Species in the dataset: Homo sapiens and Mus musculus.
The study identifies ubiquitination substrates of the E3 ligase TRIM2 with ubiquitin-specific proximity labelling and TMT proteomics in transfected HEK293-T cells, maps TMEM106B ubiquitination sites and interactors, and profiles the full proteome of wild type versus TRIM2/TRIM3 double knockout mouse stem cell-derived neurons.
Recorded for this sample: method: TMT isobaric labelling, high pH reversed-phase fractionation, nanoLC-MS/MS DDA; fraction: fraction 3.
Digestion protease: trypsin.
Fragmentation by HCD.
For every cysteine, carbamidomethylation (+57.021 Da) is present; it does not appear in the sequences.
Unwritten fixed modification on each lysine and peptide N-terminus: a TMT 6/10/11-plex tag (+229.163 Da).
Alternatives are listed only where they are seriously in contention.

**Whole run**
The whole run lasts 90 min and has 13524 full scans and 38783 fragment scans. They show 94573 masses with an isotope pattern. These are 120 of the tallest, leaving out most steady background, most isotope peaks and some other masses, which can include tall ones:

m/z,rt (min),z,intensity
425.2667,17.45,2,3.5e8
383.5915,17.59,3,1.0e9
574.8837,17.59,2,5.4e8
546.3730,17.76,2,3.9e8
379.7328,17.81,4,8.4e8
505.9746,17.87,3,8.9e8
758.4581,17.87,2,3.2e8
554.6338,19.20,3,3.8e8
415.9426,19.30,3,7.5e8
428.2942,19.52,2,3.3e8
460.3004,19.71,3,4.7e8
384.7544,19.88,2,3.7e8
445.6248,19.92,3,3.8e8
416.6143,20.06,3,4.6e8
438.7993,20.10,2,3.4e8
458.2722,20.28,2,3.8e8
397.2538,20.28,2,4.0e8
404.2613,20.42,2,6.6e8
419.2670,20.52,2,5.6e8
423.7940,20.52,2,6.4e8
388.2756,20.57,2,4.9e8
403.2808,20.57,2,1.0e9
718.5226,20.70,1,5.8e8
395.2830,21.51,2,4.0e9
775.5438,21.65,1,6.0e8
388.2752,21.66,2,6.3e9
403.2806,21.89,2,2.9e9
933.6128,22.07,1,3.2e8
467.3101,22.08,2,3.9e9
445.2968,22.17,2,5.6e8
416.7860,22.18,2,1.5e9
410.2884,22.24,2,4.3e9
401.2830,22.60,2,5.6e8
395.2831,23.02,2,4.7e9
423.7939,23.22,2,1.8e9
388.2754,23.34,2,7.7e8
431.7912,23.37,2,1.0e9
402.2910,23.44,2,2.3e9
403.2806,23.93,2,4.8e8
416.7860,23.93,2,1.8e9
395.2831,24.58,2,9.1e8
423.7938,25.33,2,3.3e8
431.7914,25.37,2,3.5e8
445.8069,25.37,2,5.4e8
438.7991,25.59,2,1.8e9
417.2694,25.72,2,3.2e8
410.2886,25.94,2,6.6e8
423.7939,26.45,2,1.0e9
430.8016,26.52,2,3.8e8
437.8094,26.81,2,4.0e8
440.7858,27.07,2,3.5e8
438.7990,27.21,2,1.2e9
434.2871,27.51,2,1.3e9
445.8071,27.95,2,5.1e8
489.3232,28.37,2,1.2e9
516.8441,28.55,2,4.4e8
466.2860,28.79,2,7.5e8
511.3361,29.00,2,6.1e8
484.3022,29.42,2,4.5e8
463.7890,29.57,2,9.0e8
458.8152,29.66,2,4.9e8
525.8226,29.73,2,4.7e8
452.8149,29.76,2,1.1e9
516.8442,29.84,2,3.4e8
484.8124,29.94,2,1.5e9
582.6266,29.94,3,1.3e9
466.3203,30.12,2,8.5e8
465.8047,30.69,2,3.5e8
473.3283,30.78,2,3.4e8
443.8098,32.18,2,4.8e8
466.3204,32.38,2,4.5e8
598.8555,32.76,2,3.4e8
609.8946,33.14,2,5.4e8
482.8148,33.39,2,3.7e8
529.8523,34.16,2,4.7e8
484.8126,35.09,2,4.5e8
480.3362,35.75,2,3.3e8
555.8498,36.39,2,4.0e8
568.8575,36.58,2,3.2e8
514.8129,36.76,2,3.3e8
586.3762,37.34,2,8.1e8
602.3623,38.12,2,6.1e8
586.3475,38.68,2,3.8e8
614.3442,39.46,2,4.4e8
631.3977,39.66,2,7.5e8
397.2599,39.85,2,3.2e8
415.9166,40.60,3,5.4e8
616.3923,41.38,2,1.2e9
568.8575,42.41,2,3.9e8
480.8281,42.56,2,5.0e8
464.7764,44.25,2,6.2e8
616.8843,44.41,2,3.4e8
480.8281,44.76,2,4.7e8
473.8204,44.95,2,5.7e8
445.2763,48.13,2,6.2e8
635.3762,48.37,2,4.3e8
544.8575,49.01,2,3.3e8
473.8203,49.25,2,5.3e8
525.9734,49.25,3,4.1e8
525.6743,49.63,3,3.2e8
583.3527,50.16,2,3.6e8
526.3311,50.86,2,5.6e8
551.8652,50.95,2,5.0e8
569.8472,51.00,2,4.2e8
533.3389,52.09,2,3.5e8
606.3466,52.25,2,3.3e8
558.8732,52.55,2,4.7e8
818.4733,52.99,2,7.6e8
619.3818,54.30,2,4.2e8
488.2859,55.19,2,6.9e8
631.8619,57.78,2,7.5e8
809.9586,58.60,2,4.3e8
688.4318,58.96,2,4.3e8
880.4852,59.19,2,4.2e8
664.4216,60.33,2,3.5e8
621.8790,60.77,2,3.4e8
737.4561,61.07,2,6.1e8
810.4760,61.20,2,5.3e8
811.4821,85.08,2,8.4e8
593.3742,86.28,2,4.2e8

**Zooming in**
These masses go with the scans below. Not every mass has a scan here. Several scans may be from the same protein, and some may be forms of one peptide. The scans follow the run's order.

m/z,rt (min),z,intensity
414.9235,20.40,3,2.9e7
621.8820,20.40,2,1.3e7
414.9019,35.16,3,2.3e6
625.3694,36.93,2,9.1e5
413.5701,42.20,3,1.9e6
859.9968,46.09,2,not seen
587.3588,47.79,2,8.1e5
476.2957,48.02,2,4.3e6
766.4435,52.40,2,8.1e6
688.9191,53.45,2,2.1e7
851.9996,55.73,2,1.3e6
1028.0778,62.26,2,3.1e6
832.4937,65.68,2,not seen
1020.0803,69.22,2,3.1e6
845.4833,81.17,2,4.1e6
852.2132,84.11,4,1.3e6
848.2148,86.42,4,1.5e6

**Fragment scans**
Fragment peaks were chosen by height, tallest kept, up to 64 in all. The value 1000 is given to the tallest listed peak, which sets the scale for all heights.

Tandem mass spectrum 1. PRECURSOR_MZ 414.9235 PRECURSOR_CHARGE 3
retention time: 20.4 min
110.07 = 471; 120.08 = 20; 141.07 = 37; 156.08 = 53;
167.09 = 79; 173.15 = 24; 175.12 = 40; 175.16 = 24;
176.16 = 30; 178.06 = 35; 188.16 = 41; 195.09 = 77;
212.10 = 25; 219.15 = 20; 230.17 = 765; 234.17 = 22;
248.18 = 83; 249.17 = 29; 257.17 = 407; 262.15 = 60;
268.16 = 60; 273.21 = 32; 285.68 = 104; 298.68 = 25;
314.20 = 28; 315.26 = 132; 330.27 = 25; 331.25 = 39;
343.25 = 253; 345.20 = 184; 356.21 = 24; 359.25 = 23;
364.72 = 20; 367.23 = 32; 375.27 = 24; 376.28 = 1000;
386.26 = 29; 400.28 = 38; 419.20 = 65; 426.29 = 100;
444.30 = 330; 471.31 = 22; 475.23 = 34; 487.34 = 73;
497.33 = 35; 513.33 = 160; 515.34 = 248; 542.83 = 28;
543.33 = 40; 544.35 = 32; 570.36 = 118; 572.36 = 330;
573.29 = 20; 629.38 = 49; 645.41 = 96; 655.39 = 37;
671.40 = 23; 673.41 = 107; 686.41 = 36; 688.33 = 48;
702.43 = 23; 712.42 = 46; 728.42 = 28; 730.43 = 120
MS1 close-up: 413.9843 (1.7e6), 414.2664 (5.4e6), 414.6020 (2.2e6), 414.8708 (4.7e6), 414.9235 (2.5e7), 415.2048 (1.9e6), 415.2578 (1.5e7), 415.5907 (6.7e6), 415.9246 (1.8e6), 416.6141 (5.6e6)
Peak identities:
  376.28 y1 +K
  513.33 y2 +H
  257.17 y2 2+
  570.36 y3 +G
  285.68 y3 2+
  671.40 y4 +T
  728.42 y5 +G
  364.72 y5 2+
  343.25 b1 +L
  444.30 b2 +T
  515.34 b3 +A
  572.36 b4 +G
  673.41 b5 +T
  730.43 b6 +G
  359.25 y1-NH3
  426.29 b2-H2O
  497.33 b3-H2O
  655.39 b5-H2O
  712.42 b6-H2O
  315.26 a1
  487.34 a3
  645.41 a5
  702.43 a6
  167.09 internal-GH-CO
  195.09 internal-GH
  110.07 imm. H
  230.17 cleaved tag
Possible sequences:
  LTAGTGHK: 0.99

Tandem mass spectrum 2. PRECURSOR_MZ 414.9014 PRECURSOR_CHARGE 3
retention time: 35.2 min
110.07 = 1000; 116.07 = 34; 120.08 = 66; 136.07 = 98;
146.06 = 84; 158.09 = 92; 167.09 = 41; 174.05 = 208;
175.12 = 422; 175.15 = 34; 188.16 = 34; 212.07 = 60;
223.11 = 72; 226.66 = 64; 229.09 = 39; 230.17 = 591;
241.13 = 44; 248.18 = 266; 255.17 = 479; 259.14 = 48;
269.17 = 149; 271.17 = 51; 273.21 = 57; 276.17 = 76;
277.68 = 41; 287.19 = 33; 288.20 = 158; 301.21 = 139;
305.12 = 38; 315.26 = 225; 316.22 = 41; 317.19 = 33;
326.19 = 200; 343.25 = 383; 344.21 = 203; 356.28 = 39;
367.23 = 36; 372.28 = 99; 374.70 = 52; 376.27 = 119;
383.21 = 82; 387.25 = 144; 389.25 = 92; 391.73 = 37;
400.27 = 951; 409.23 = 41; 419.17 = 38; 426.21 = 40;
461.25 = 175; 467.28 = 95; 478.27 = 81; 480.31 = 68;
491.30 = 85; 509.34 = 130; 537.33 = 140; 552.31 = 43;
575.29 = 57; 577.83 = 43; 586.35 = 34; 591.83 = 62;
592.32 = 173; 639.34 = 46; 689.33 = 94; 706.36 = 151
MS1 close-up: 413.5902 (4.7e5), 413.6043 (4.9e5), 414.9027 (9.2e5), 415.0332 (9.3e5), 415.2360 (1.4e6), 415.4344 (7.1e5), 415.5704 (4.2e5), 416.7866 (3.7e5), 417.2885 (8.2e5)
Peak identities:
  175.12 y1 +R
  288.20 y2 +L
  478.27 y3 +W[Trp->Kynurenin]
  592.32 y4 +N
  706.36 y5 +N
  343.25 b1 +L
  400.27 b2 +G
  537.33 b3 +H
  269.17 b3 2+
  326.19 b4 2+ +N
  383.21 b5 2+ +N
  158.09 y1-NH3
  271.17 y2-NH3
  461.25 y3-NH3
  575.29 y4-NH3
  689.33 y5-NH3
  317.19 b4-H2O 2+
  374.70 b5-NH3 2+
  315.26 a1
  372.28 a2
  509.34 a3
  409.23 prec-NH3 3+
  229.09 internal-NN
  305.12 internal-NW[Trp->Kynurenin]
  419.17 internal-NNW[Trp->Kynurenin]
  110.07 imm. H
  230.17 cleaved tag
Possible sequences:
  LGHNNW[Trp->Kynurenin]LR: 0.90

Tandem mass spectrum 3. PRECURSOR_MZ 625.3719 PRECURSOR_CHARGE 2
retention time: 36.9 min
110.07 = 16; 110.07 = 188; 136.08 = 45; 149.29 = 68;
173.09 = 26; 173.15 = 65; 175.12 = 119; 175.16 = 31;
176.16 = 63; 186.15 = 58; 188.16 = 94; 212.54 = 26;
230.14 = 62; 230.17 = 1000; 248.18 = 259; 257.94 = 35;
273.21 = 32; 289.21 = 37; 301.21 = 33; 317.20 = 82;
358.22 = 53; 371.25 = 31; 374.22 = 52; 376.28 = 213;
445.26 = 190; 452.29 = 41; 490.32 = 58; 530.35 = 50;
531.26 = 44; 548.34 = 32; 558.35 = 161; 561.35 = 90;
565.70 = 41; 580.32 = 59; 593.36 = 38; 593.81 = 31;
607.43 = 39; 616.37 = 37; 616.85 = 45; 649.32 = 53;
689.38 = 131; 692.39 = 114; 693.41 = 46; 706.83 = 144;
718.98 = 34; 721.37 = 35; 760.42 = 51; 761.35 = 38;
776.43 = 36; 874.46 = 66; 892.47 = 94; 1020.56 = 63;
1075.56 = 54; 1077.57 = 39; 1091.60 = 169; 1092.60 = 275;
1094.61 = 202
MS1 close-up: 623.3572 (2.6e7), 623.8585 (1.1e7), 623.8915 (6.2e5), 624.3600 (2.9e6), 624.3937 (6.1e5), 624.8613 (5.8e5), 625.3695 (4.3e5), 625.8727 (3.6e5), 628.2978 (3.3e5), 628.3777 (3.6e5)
Peak identities:
  376.28 y1 +K
  490.32 y2 +N
  561.35 y3 +A
  692.39 y4 +M
  317.20 b1 +S
  374.22 b2 +G
  445.26 b3 +A
  558.35 b4 +L
  689.38 b5 +M
  760.42 b6 +A
  874.46 b7 +N
  289.21 a1
  530.35 a4
  616.37 prec-H2O 2+
  616.85 prec-NH3 2+
  230.17 cleaved tag
Possible sequences:
  SGALMANK: 0.99

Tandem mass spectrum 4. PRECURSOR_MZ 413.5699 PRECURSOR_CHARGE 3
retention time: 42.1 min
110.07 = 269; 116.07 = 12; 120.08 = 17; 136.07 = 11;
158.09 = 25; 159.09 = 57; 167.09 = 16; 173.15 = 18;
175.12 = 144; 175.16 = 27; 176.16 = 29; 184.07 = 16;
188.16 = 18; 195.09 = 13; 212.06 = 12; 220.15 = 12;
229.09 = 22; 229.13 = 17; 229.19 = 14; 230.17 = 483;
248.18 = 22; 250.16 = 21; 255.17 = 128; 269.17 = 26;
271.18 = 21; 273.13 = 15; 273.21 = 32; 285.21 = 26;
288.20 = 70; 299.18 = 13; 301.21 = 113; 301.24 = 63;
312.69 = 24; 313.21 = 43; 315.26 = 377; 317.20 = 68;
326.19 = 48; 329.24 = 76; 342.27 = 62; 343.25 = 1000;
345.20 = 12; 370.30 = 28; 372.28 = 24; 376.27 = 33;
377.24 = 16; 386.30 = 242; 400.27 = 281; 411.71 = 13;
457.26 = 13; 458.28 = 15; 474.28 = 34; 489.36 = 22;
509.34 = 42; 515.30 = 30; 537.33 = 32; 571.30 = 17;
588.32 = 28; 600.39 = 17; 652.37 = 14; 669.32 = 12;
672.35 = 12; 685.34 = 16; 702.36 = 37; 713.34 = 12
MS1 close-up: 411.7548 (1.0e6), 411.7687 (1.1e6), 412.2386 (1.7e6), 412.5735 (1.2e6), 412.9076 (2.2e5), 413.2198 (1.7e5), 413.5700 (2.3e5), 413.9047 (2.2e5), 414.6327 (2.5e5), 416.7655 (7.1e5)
Relative to scan 2, this peptide measures about 3.99 Da lighter. The peaks in common include scan 2's b1, b2, b3, b3 2+, b4 2+, y1 and y2. Moved by the same mass: scan 2's y3 to 474.28, y4 to 588.32, y5 to 702.36.
Peak identities:
  175.12 y1 +R
  288.20 y2 +L
  474.28 y3 +W
  588.32 y4 +N
  702.36 y5 +N
  343.25 b1 +L
  400.27 b2 +G
  537.33 b3 +H
  269.17 b3 2+
  326.19 b4 2+ +N
  158.09 y1-NH3
  271.18 y2-NH3
  457.26 y3-NH3
  229.13 y3-NH3 2+
  571.30 y4-NH3
  685.34 y5-NH3
  411.71 y6-NH3 2+
  315.26 a1
  372.28 a2
  509.34 a3
  167.09 internal-GH-CO
  195.09 internal-GH
  229.09 internal-NN
  110.07 imm. H
  159.09 imm. W
  230.17 cleaved tag
Possible sequences:
  LGHNNWLR: 0.99

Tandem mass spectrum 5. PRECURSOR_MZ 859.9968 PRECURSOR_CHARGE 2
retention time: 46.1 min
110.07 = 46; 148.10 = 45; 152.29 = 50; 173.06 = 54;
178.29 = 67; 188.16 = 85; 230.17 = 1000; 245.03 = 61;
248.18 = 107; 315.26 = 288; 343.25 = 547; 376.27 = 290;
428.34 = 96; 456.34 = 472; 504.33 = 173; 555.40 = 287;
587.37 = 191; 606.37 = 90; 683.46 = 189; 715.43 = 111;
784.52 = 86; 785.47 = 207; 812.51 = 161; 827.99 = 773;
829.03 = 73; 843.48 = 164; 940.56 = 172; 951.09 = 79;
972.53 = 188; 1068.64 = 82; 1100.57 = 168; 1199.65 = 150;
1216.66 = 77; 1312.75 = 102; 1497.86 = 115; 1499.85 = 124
Peak identities:
  376.27 y1 +K
  504.33 y2 +Q
  343.25 b1 +L
  456.34 b2 +L
  555.40 b3 +V
  683.46 b4 +Q
  812.51 b5 +E
  940.56 b6 +Q
  715.43 y4-CH4SO
  843.48 y5-CH4SO
  972.53 y6-CH4SO
  1199.65 y8-CH4SO
  315.26 a1
  428.34 a2
  827.99 prec-CH4SO 2+
  230.17 cleaved tag
Possible sequences:
  LLVQEQQM[Oxidation]QK: 0.99

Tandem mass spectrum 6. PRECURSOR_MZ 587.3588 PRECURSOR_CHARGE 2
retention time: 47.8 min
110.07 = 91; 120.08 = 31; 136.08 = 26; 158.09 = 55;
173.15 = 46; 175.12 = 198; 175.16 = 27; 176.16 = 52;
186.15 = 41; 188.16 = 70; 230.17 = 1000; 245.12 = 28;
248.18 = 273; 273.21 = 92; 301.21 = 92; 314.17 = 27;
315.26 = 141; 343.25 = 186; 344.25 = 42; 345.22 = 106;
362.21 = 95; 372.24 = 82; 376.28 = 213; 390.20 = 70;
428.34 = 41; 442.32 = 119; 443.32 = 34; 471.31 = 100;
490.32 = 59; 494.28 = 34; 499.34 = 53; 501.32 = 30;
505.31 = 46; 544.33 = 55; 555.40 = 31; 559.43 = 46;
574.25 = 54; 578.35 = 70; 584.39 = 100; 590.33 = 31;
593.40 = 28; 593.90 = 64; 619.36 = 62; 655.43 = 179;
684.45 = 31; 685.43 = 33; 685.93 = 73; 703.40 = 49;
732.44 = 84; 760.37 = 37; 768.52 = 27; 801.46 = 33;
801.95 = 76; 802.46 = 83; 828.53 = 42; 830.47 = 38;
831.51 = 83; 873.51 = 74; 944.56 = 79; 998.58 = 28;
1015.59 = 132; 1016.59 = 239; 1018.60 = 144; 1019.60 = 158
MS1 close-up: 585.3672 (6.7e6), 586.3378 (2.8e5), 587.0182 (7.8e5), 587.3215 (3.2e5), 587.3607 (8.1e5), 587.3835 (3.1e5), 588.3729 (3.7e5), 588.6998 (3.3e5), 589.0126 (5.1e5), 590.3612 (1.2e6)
Peak identities:
  175.12 y1 +R
  590.33 y6
  703.40 y7 +L
  802.46 y8 +V
  873.51 y9 +A
  301.21 b1 +A
  372.24 b2 +A
  471.31 b3 +V
  584.39 b4 +L
  655.43 b5 +A
  768.52 b6 +I
  158.09 y1-NH3
  245.12 y2-NH3
  273.21 a1
  344.25 a2
  443.32 a3
  578.35 prec-H2O 2+
  230.17 cleaved tag
Possible sequences:
  AAVLAIGSSR: 0.99

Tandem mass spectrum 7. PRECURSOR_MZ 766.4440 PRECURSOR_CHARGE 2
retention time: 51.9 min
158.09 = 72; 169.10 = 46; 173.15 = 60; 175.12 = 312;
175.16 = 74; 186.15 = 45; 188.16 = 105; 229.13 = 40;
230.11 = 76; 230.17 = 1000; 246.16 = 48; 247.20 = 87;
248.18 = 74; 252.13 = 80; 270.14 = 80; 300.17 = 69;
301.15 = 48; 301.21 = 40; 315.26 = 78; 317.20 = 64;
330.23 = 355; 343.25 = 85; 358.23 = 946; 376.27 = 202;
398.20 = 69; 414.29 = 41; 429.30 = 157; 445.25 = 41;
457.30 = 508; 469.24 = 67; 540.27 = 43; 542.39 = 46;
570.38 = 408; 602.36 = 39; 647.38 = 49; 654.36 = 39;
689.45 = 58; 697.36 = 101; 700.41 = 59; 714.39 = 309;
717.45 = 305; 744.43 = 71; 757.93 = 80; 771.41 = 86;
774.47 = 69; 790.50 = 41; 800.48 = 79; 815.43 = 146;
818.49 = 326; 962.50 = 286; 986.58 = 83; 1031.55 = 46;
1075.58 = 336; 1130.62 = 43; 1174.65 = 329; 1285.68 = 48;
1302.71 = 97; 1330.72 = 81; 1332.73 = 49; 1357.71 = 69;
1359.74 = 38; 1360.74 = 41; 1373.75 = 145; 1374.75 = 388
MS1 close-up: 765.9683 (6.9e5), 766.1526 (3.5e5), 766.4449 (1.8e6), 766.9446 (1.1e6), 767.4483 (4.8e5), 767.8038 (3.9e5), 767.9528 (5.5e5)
Peak identities:
  175.12 y1 +R
  246.16 y2 +A
  317.20 y3 +A
  445.25 y4 +Q
  714.39 y7 +PAT
  815.43 y8 +T
  962.50 y9 +F
  1075.58 y10 +L
  1174.65 y11 +V
  358.23 b1 +Q
  457.30 b2 +V
  570.38 b3 +L
  717.45 b4 +F
  818.49 b5 +T
  986.58 b7 +PA
  158.09 y1-NH3
  229.13 y2-NH3
  300.17 y3-NH3
  697.36 y7-NH3
  700.41 b4-NH3
  800.48 b5-H2O
  330.23 a1
  429.30 a2
  542.39 a3
  689.45 a4
  790.50 a5
  757.93 prec-NH3 2+
  169.10 internal-PA
  230.11 internal-TQ
  252.13 internal-TPA-H2O
  270.14 internal-TPA
  301.15 internal-ATQ
  398.20 internal-PATQ
  469.24 internal-PATQA
  540.27 internal-PATQAA
  230.17 cleaved tag
Possible sequences:
  QVLFTPATQAAR: 0.99

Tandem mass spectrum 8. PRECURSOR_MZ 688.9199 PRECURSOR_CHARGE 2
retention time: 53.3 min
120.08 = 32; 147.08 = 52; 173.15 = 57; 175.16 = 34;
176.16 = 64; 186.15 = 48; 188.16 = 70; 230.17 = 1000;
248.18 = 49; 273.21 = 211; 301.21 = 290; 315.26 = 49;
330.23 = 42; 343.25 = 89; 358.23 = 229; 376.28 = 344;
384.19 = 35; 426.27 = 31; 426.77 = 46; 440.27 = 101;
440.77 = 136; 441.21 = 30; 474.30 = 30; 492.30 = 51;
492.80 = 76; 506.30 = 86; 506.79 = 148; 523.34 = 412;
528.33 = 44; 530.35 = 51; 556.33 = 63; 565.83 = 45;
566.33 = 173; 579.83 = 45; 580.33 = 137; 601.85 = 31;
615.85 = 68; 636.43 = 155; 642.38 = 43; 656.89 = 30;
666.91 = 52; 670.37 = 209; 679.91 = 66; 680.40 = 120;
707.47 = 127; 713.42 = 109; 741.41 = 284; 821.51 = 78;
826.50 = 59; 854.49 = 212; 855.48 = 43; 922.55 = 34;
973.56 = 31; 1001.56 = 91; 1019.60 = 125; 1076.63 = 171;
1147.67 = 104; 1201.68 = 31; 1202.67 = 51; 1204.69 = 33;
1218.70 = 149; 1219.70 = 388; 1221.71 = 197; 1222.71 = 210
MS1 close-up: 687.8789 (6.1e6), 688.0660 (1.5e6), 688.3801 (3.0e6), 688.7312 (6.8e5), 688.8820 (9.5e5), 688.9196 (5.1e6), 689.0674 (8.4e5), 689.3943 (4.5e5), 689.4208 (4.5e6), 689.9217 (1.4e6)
Peak identities:
  376.28 y1 +K
  523.34 y2 +F
  636.43 y3 +I
  707.47 y4 +A
  821.51 y5 +N
  1019.60 y7 +PT
  1076.63 y8 +G
  301.21 b1 +A
  358.23 b2 +G
  556.33 b4 +PT
  670.37 b5 +N
  741.41 b6 +A
  854.49 b7 +I
  1001.56 b8 +F
  273.21 a1
  330.23 a2
  528.33 a4
  642.38 a5
  713.42 a6
  826.50 a7
  679.91 prec-H2O 2+
  680.40 prec-NH3 2+
  384.19 internal-PTNA
  120.08 imm. F
  230.17 cleaved tag
Possible sequences:
  AGPTNAIFK: 0.99

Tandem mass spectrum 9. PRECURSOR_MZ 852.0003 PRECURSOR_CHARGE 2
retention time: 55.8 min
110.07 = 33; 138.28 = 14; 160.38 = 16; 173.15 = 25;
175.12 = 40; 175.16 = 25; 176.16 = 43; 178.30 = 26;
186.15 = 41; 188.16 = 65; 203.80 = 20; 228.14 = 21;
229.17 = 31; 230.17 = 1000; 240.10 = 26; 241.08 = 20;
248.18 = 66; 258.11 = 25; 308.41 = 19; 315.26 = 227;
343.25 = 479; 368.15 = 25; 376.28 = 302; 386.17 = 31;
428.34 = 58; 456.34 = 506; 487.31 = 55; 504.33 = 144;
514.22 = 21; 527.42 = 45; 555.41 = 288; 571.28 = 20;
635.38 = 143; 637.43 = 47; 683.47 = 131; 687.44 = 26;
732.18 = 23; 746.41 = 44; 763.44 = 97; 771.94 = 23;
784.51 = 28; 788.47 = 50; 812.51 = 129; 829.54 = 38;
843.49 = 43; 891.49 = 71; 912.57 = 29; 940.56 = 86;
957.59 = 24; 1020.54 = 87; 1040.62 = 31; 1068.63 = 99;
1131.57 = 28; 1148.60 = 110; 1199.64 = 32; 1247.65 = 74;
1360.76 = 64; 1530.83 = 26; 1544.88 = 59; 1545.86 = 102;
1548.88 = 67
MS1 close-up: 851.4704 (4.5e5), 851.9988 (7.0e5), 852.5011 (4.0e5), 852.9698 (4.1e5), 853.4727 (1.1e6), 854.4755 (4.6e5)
Against scan 5, the neutral mass is about 15.99 Da lighter. Shared peaks include scan 5's b1, b2, b3, b4, b5, b6, y1 and y2.
Peak identities:
  376.28 y1 +K
  504.33 y2 +Q
  635.38 y3 +M
  763.44 y4 +Q
  891.49 y5 +Q
  1020.54 y6 +E
  1148.60 y7 +Q
  1247.65 y8 +V
  1360.76 y9 +L
  343.25 b1 +L
  456.34 b2 +L
  555.41 b3 +V
  683.47 b4 +Q
  812.51 b5 +E
  940.56 b6 +Q
  1068.63 b7 +Q
  487.31 y2-NH3
  746.41 y4-NH3
  1131.57 y7-NH3
  315.26 a1
  428.34 a2
  527.42 a3
  784.51 a5
  912.57 a6
  843.49 prec-NH3 2+
  228.14 internal-VQ
  240.10 internal-QE-H2O
  258.11 internal-QE
  386.17 internal-QEQ
  230.17 cleaved tag
Possible sequences:
  LLVQEQQMQK: 0.99

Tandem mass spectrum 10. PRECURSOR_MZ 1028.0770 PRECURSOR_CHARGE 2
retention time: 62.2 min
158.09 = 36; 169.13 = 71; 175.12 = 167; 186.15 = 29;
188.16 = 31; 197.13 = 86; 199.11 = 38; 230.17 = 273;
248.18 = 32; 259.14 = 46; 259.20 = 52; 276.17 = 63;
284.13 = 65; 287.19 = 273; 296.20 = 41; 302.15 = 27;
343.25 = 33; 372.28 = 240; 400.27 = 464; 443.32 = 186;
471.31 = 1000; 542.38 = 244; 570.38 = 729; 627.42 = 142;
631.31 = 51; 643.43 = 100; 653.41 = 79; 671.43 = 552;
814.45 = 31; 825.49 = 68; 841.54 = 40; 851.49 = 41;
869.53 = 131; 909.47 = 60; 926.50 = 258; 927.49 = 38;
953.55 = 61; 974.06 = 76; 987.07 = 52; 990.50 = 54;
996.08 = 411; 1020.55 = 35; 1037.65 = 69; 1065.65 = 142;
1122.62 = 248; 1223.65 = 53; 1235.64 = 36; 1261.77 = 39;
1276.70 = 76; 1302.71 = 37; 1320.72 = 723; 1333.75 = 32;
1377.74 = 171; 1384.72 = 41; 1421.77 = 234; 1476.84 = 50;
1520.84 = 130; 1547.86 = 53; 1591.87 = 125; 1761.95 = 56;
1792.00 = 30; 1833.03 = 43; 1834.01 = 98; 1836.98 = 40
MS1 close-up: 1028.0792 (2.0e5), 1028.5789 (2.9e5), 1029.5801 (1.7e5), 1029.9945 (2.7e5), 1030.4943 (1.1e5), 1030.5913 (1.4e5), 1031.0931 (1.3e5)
Peak identities:
  175.12 y1 +R
  276.17 y2 +T
  990.50 y9
  1384.72 y13
  287.19 b1 +G
  400.27 b2 +L
  471.31 b3 +A
  570.38 b4 +V
  671.43 b5 +T
  869.53 b7 +PT
  1065.65 b9 +PV
  1261.77 b11 +PV
  158.09 y1-NH3
  259.14 y2-NH3
  631.31 y6-CH4SO
  926.50 y9-CH4SO
  1122.62 y11-CH4SO
  1320.72 y13-CH4SO
  1421.77 y14-CH4SO
  1520.84 y15-CH4SO
  1591.87 y16-CH4SO
  653.41 b5-H2O
  259.20 a1
  372.28 a2
  443.32 a3
  542.38 a4
  643.43 a5
  1037.65 a9
  996.08 prec-CH4SO 2+
  169.13 internal-PV-CO
  197.13 internal-PV
  199.11 internal-TP
  296.20 internal-VPV
  230.17 cleaved tag
Possible sequences:
  GLAVTPTPVPVVGSQM[Oxidation]TR: 0.98

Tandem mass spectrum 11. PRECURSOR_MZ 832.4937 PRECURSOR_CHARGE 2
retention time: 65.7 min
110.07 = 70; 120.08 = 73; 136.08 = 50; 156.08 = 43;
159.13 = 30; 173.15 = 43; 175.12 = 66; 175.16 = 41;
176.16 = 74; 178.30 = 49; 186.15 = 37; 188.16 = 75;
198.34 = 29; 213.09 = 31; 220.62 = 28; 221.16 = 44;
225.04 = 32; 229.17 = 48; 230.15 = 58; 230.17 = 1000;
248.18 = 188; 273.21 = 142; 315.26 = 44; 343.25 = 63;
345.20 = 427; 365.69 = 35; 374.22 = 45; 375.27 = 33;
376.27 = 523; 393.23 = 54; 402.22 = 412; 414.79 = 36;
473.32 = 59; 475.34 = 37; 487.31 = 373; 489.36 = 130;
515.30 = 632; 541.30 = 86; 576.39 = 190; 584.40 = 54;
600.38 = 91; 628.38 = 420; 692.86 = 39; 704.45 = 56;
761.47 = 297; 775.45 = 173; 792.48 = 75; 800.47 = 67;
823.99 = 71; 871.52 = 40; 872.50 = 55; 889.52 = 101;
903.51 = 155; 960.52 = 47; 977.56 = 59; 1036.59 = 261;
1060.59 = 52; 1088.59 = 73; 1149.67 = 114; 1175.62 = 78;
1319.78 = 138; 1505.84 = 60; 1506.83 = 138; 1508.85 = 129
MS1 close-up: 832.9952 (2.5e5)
Peak identities:
  376.27 y1 +K
  489.36 y2 +L
  576.39 y3 +S
  704.45 y4 +Q
  761.47 y5 +G
  889.52 y6 +Q
  1036.59 y7 +F
  1319.78 y10 +GII
  345.20 b1 +D
  402.22 b2 +G
  515.30 b3 +I
  628.38 b4 +I
  775.45 b5 +F
  903.51 b6 +Q
  1088.59 b8 +GQ
  1175.62 b9 +S
  871.52 y6-H2O
  872.50 y6-NH3
  374.22 a2
  487.31 a3
  600.38 a4
  1060.59 a8
  120.08 imm. F
  230.17 cleaved tag
Possible sequences:
  DGIIFQGQSLK: 0.99

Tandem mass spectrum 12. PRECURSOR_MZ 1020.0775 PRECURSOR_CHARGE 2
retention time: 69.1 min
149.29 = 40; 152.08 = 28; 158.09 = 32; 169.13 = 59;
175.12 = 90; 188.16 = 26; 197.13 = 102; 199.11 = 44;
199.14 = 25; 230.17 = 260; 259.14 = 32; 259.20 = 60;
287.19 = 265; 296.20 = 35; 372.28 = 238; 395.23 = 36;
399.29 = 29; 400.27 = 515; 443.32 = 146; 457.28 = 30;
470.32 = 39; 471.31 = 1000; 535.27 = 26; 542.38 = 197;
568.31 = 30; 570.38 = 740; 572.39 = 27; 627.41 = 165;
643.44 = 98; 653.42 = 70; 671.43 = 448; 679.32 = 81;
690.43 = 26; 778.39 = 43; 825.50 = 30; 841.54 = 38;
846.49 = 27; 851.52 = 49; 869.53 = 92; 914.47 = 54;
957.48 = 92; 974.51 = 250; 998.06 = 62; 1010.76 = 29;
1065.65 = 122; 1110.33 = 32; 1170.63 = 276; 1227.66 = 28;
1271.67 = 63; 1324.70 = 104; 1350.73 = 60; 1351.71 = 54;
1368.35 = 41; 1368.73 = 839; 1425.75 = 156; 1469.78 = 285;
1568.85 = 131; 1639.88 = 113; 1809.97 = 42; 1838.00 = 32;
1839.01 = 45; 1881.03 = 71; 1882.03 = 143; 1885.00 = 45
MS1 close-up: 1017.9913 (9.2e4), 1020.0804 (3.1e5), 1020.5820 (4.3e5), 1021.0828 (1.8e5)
Against scan 10, this peptide measures about 16.00 Da lighter. Shared peaks include that scan's b1, b2, b3, b4, b5, b7, b9 and y1. Shifted by that mass: that scan's y9 to 974.51, y13 to 1368.73.
Peak identities:
  175.12 y1 +R
  535.27 y4 +QMT
  679.32 y6 +GS
  778.39 y7 +V
  974.51 y9 +PV
  1170.63 y11 +PV
  1271.67 y12 +T
  1368.73 y13 +P
  1469.78 y14 +T
  1568.85 y15 +V
  1639.88 y16 +A
  287.19 b1 +G
  400.27 b2 +L
  471.31 b3 +A
  570.38 b4 +V
  671.43 b5 +T
  869.53 b7 +PT
  1065.65 b9 +PV
  158.09 y1-NH3
  259.14 y2-NH3
  957.48 y9-NH3
  1350.73 y13-H2O
  1351.71 y13-NH3
  653.42 b5-H2O
  851.52 b7-H2O
  259.20 a1
  372.28 a2
  443.32 a3
  542.38 a4
  643.44 a5
  841.54 a7
  169.13 internal-PV-CO
  197.13 internal-PV
  199.11 internal-TP
  199.14 internal-VV
  296.20 internal-VPV
  395.23 internal-PTPV
  568.31 internal-PVVGSQ
  230.17 cleaved tag
Possible sequences:
  GLAVTPTPVPVVGSQMTR: 0.99

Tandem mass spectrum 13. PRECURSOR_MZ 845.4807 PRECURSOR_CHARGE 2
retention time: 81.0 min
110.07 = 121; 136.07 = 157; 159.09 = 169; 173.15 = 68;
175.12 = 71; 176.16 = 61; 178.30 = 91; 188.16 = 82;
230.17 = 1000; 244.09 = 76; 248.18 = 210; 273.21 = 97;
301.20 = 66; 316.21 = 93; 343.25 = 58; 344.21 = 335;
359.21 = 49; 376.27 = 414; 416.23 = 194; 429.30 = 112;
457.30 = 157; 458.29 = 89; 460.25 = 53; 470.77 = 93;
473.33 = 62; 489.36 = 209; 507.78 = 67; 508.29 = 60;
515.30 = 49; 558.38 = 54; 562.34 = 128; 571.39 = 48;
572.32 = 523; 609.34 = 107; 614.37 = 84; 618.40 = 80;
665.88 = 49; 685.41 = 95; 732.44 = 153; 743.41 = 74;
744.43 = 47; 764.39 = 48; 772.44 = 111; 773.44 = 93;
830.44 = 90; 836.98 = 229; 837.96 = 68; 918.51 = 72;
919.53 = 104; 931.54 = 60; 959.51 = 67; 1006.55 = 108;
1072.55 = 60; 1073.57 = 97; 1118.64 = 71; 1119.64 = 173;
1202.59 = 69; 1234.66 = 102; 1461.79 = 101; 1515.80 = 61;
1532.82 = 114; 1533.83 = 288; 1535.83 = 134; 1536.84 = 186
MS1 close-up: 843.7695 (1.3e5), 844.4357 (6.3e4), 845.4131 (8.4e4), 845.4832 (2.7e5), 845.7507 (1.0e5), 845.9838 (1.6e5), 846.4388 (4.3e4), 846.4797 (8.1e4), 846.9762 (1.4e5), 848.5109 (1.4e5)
Peak identities:
  376.27 y1 +K
  489.36 y2 +L
  618.40 y3 +E
  732.44 y4 +N
  918.51 y5 +W
  1118.64 y7 +LS
  344.21 b1 +N
  457.30 b2 +L
  572.32 b3 +D
  685.41 b4 +L
  772.44 b5 +S
  1072.55 b7 +WN
  316.21 a1
  429.30 a2
  836.98 prec-NH3 2+
  159.09 imm. W
  230.17 cleaved tag
Possible sequences:
  NLDLSWNELK: 0.99

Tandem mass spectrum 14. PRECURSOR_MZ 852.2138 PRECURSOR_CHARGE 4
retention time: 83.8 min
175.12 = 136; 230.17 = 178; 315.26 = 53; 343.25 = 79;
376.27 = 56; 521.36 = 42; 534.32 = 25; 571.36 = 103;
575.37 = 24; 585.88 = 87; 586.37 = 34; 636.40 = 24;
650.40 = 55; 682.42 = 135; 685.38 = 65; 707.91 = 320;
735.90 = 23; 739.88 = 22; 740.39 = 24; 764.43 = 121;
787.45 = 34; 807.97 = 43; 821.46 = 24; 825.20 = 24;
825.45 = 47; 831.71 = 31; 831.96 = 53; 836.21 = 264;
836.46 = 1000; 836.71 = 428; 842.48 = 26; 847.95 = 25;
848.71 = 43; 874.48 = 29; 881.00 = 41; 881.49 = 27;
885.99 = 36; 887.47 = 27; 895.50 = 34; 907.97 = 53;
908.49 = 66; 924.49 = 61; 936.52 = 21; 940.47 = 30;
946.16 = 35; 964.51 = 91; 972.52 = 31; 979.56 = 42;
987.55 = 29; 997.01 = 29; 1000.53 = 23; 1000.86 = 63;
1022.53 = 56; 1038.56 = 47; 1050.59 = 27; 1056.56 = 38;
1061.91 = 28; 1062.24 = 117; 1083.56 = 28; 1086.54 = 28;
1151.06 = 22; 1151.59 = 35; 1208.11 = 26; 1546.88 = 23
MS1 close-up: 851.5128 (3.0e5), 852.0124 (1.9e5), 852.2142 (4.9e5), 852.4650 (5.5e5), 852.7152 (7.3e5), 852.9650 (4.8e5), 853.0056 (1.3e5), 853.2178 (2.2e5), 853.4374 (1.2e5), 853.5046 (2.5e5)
Peak identities:
  175.12 y1 +R
  682.42 y6
  534.32 y10 2+
  685.38 y13 2+ +NST
  735.90 y14 2+ +T
  343.25 b1 +I
  571.36 b3 +ID
  521.36 b5 2+ +KL
  585.88 b6 2+ +E
  650.40 b7 2+ +E
  707.91 b8 2+ +D
  807.97 b10 2+ +IS
  979.56 y9-NH3
  1050.59 y10-NH3
  842.48 b11-H2O 2+
  885.99 b12-H2O 2+
  315.26 a1
  836.21 prec-CH4SO 4+
  847.95 prec-NH3 4+
  586.37 internal-IDK
  230.17 cleaved tag
  836.46 prec-CH4SO 4+ isotope
  836.71 prec-CH4SO 4+ 2nd isotope
Possible sequences:
  IIDKLEEDISSSM[Oxidation]TNSTAASRPPVTLR: 0.90

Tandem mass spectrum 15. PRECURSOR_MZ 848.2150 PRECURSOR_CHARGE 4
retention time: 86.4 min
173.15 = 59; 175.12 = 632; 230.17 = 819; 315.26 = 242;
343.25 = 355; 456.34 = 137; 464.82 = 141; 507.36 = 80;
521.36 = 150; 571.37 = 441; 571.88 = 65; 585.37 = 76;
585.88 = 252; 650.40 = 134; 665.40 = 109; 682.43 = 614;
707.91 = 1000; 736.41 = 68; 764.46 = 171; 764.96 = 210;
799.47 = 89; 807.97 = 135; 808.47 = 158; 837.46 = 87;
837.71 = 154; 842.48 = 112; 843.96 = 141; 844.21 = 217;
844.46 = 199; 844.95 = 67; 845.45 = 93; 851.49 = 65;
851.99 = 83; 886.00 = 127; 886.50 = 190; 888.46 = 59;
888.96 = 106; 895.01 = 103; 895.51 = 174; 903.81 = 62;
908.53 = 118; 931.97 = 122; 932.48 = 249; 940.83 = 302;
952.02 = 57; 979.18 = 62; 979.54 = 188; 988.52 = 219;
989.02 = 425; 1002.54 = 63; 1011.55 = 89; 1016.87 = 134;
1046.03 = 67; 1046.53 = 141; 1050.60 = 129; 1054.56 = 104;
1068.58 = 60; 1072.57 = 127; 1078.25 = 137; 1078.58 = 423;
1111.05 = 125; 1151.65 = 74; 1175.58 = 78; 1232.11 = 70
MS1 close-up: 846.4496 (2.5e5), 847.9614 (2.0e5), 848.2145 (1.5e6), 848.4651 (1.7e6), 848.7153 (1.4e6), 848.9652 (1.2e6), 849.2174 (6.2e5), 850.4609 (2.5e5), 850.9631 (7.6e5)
Compared with scan 14, this peptide measures about 16.00 Da lighter. The peaks in common include scan 14's b3, b5 2+, b6 2+, b7 2+, b8 2+, b10 2+, y1 and y6.
Peak identities:
  175.12 y1 +R
  585.37 y5
  682.43 y6 +P
  844.95 y16 2+
  888.46 y17 2+ +S
  931.97 y18 2+ +S
  988.52 y19 2+ +I
  1046.03 y20 2+ +D
  343.25 b1 +I
  456.34 b2 +I
  571.37 b3 +D
  464.82 b4 2+ +K
  521.36 b5 2+ +L
  585.88 b6 2+ +E
  650.40 b7 2+ +E
  707.91 b8 2+ +D
  764.46 b9 2+ +I
  807.97 b10 2+ +S
  851.49 b11 2+ +S
  895.01 b12 2+ +S
  1072.57 b26 3+
  665.40 y6-NH3
  908.53 y8-NH3
  1050.60 y10-NH3
  1151.65 y11-NH3
  799.47 b10-NH3 2+
  842.48 b11-H2O 2+
  886.00 b12-H2O 2+
  952.02 b13-NH3 2+
  1002.54 b14-NH3 2+
  315.26 a1
  843.96 prec-NH3 4+
  230.17 cleaved tag
  764.96 b9 2+ isotope
  808.47 b10 2+ isotope
  844.21 prec-NH3 4+ isotope
  844.46 prec-NH3 4+ 2nd isotope
  845.45 y16 2+ isotope
  851.99 b11 2+ isotope
  886.50 b12-H2O 2+ isotope
  888.96 y17 2+ isotope
  895.51 b12 2+ isotope
  932.48 y18 2+ isotope
  989.02 y19 2+ isotope
  1046.53 y20 2+ isotope
Possible sequences:
  IIDKLEEDISSSMTNSTAASRPPVTLR: 0.99

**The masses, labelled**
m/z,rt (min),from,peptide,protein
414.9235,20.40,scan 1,LTAGTGHK,Nup160
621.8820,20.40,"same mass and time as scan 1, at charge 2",LTAGTGHK,Nup160
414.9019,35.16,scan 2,LGHNNW[Trp->Kynurenin]LR,Ubr4
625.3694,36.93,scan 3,SGALMANK,Nup160
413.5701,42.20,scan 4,LGHNNWLR,Ubr4
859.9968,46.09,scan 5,LLVQEQQM[Oxidation]QK,Rasal2
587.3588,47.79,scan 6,AAVLAIGSSR,Ubr4
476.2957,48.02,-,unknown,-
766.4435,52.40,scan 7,QVLFTPATQAAR,Ubr4
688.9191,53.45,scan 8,AGPTNAIFK,Pcbp2
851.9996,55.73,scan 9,LLVQEQQMQK,Rasal2
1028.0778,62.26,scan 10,GLAVTPTPVPVVGSQM[Oxidation]TR,U2af2
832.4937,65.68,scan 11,DGIIFQGQSLK,U2af2
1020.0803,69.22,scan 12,GLAVTPTPVPVVGSQMTR,U2af2
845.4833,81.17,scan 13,NLDLSWNELK,Nup160
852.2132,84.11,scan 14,IIDKLEEDISSSM[Oxidation]TNSTAASRPPVTLR,Pcbp2
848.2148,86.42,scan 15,IIDKLEEDISSSMTNSTAASRPPVTLR,Pcbp2

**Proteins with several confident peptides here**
- Scans 1, 3 and 13: 3 peptides of Nuclear pore complex protein Nup160 (Nup160, Q9Z0W3). These scans cover residues 302-309, 452-461 and 773-780 of its 1402 residues.
- Scans 2, 4, 6 and 7: 3 peptides of E3 ubiquitin-protein ligase UBR4 (Ubr4, A2AN08). These scans cover residues 1198-1207 and 4120-4139 of its 5180 residues.
- Scans 8, 14 and 15: 2 peptides of Poly(rC)-binding protein 2 (Pcbp2, Q61990). These scans cover residues 62-70 and 75-101 of its 362 residues.
- Scans 10, 11 and 12: 2 peptides of Splicing factor U2AF 65 kDa subunit (U2af2, P26369). These scans cover residues 129-146 and 215-225 of its 475 residues.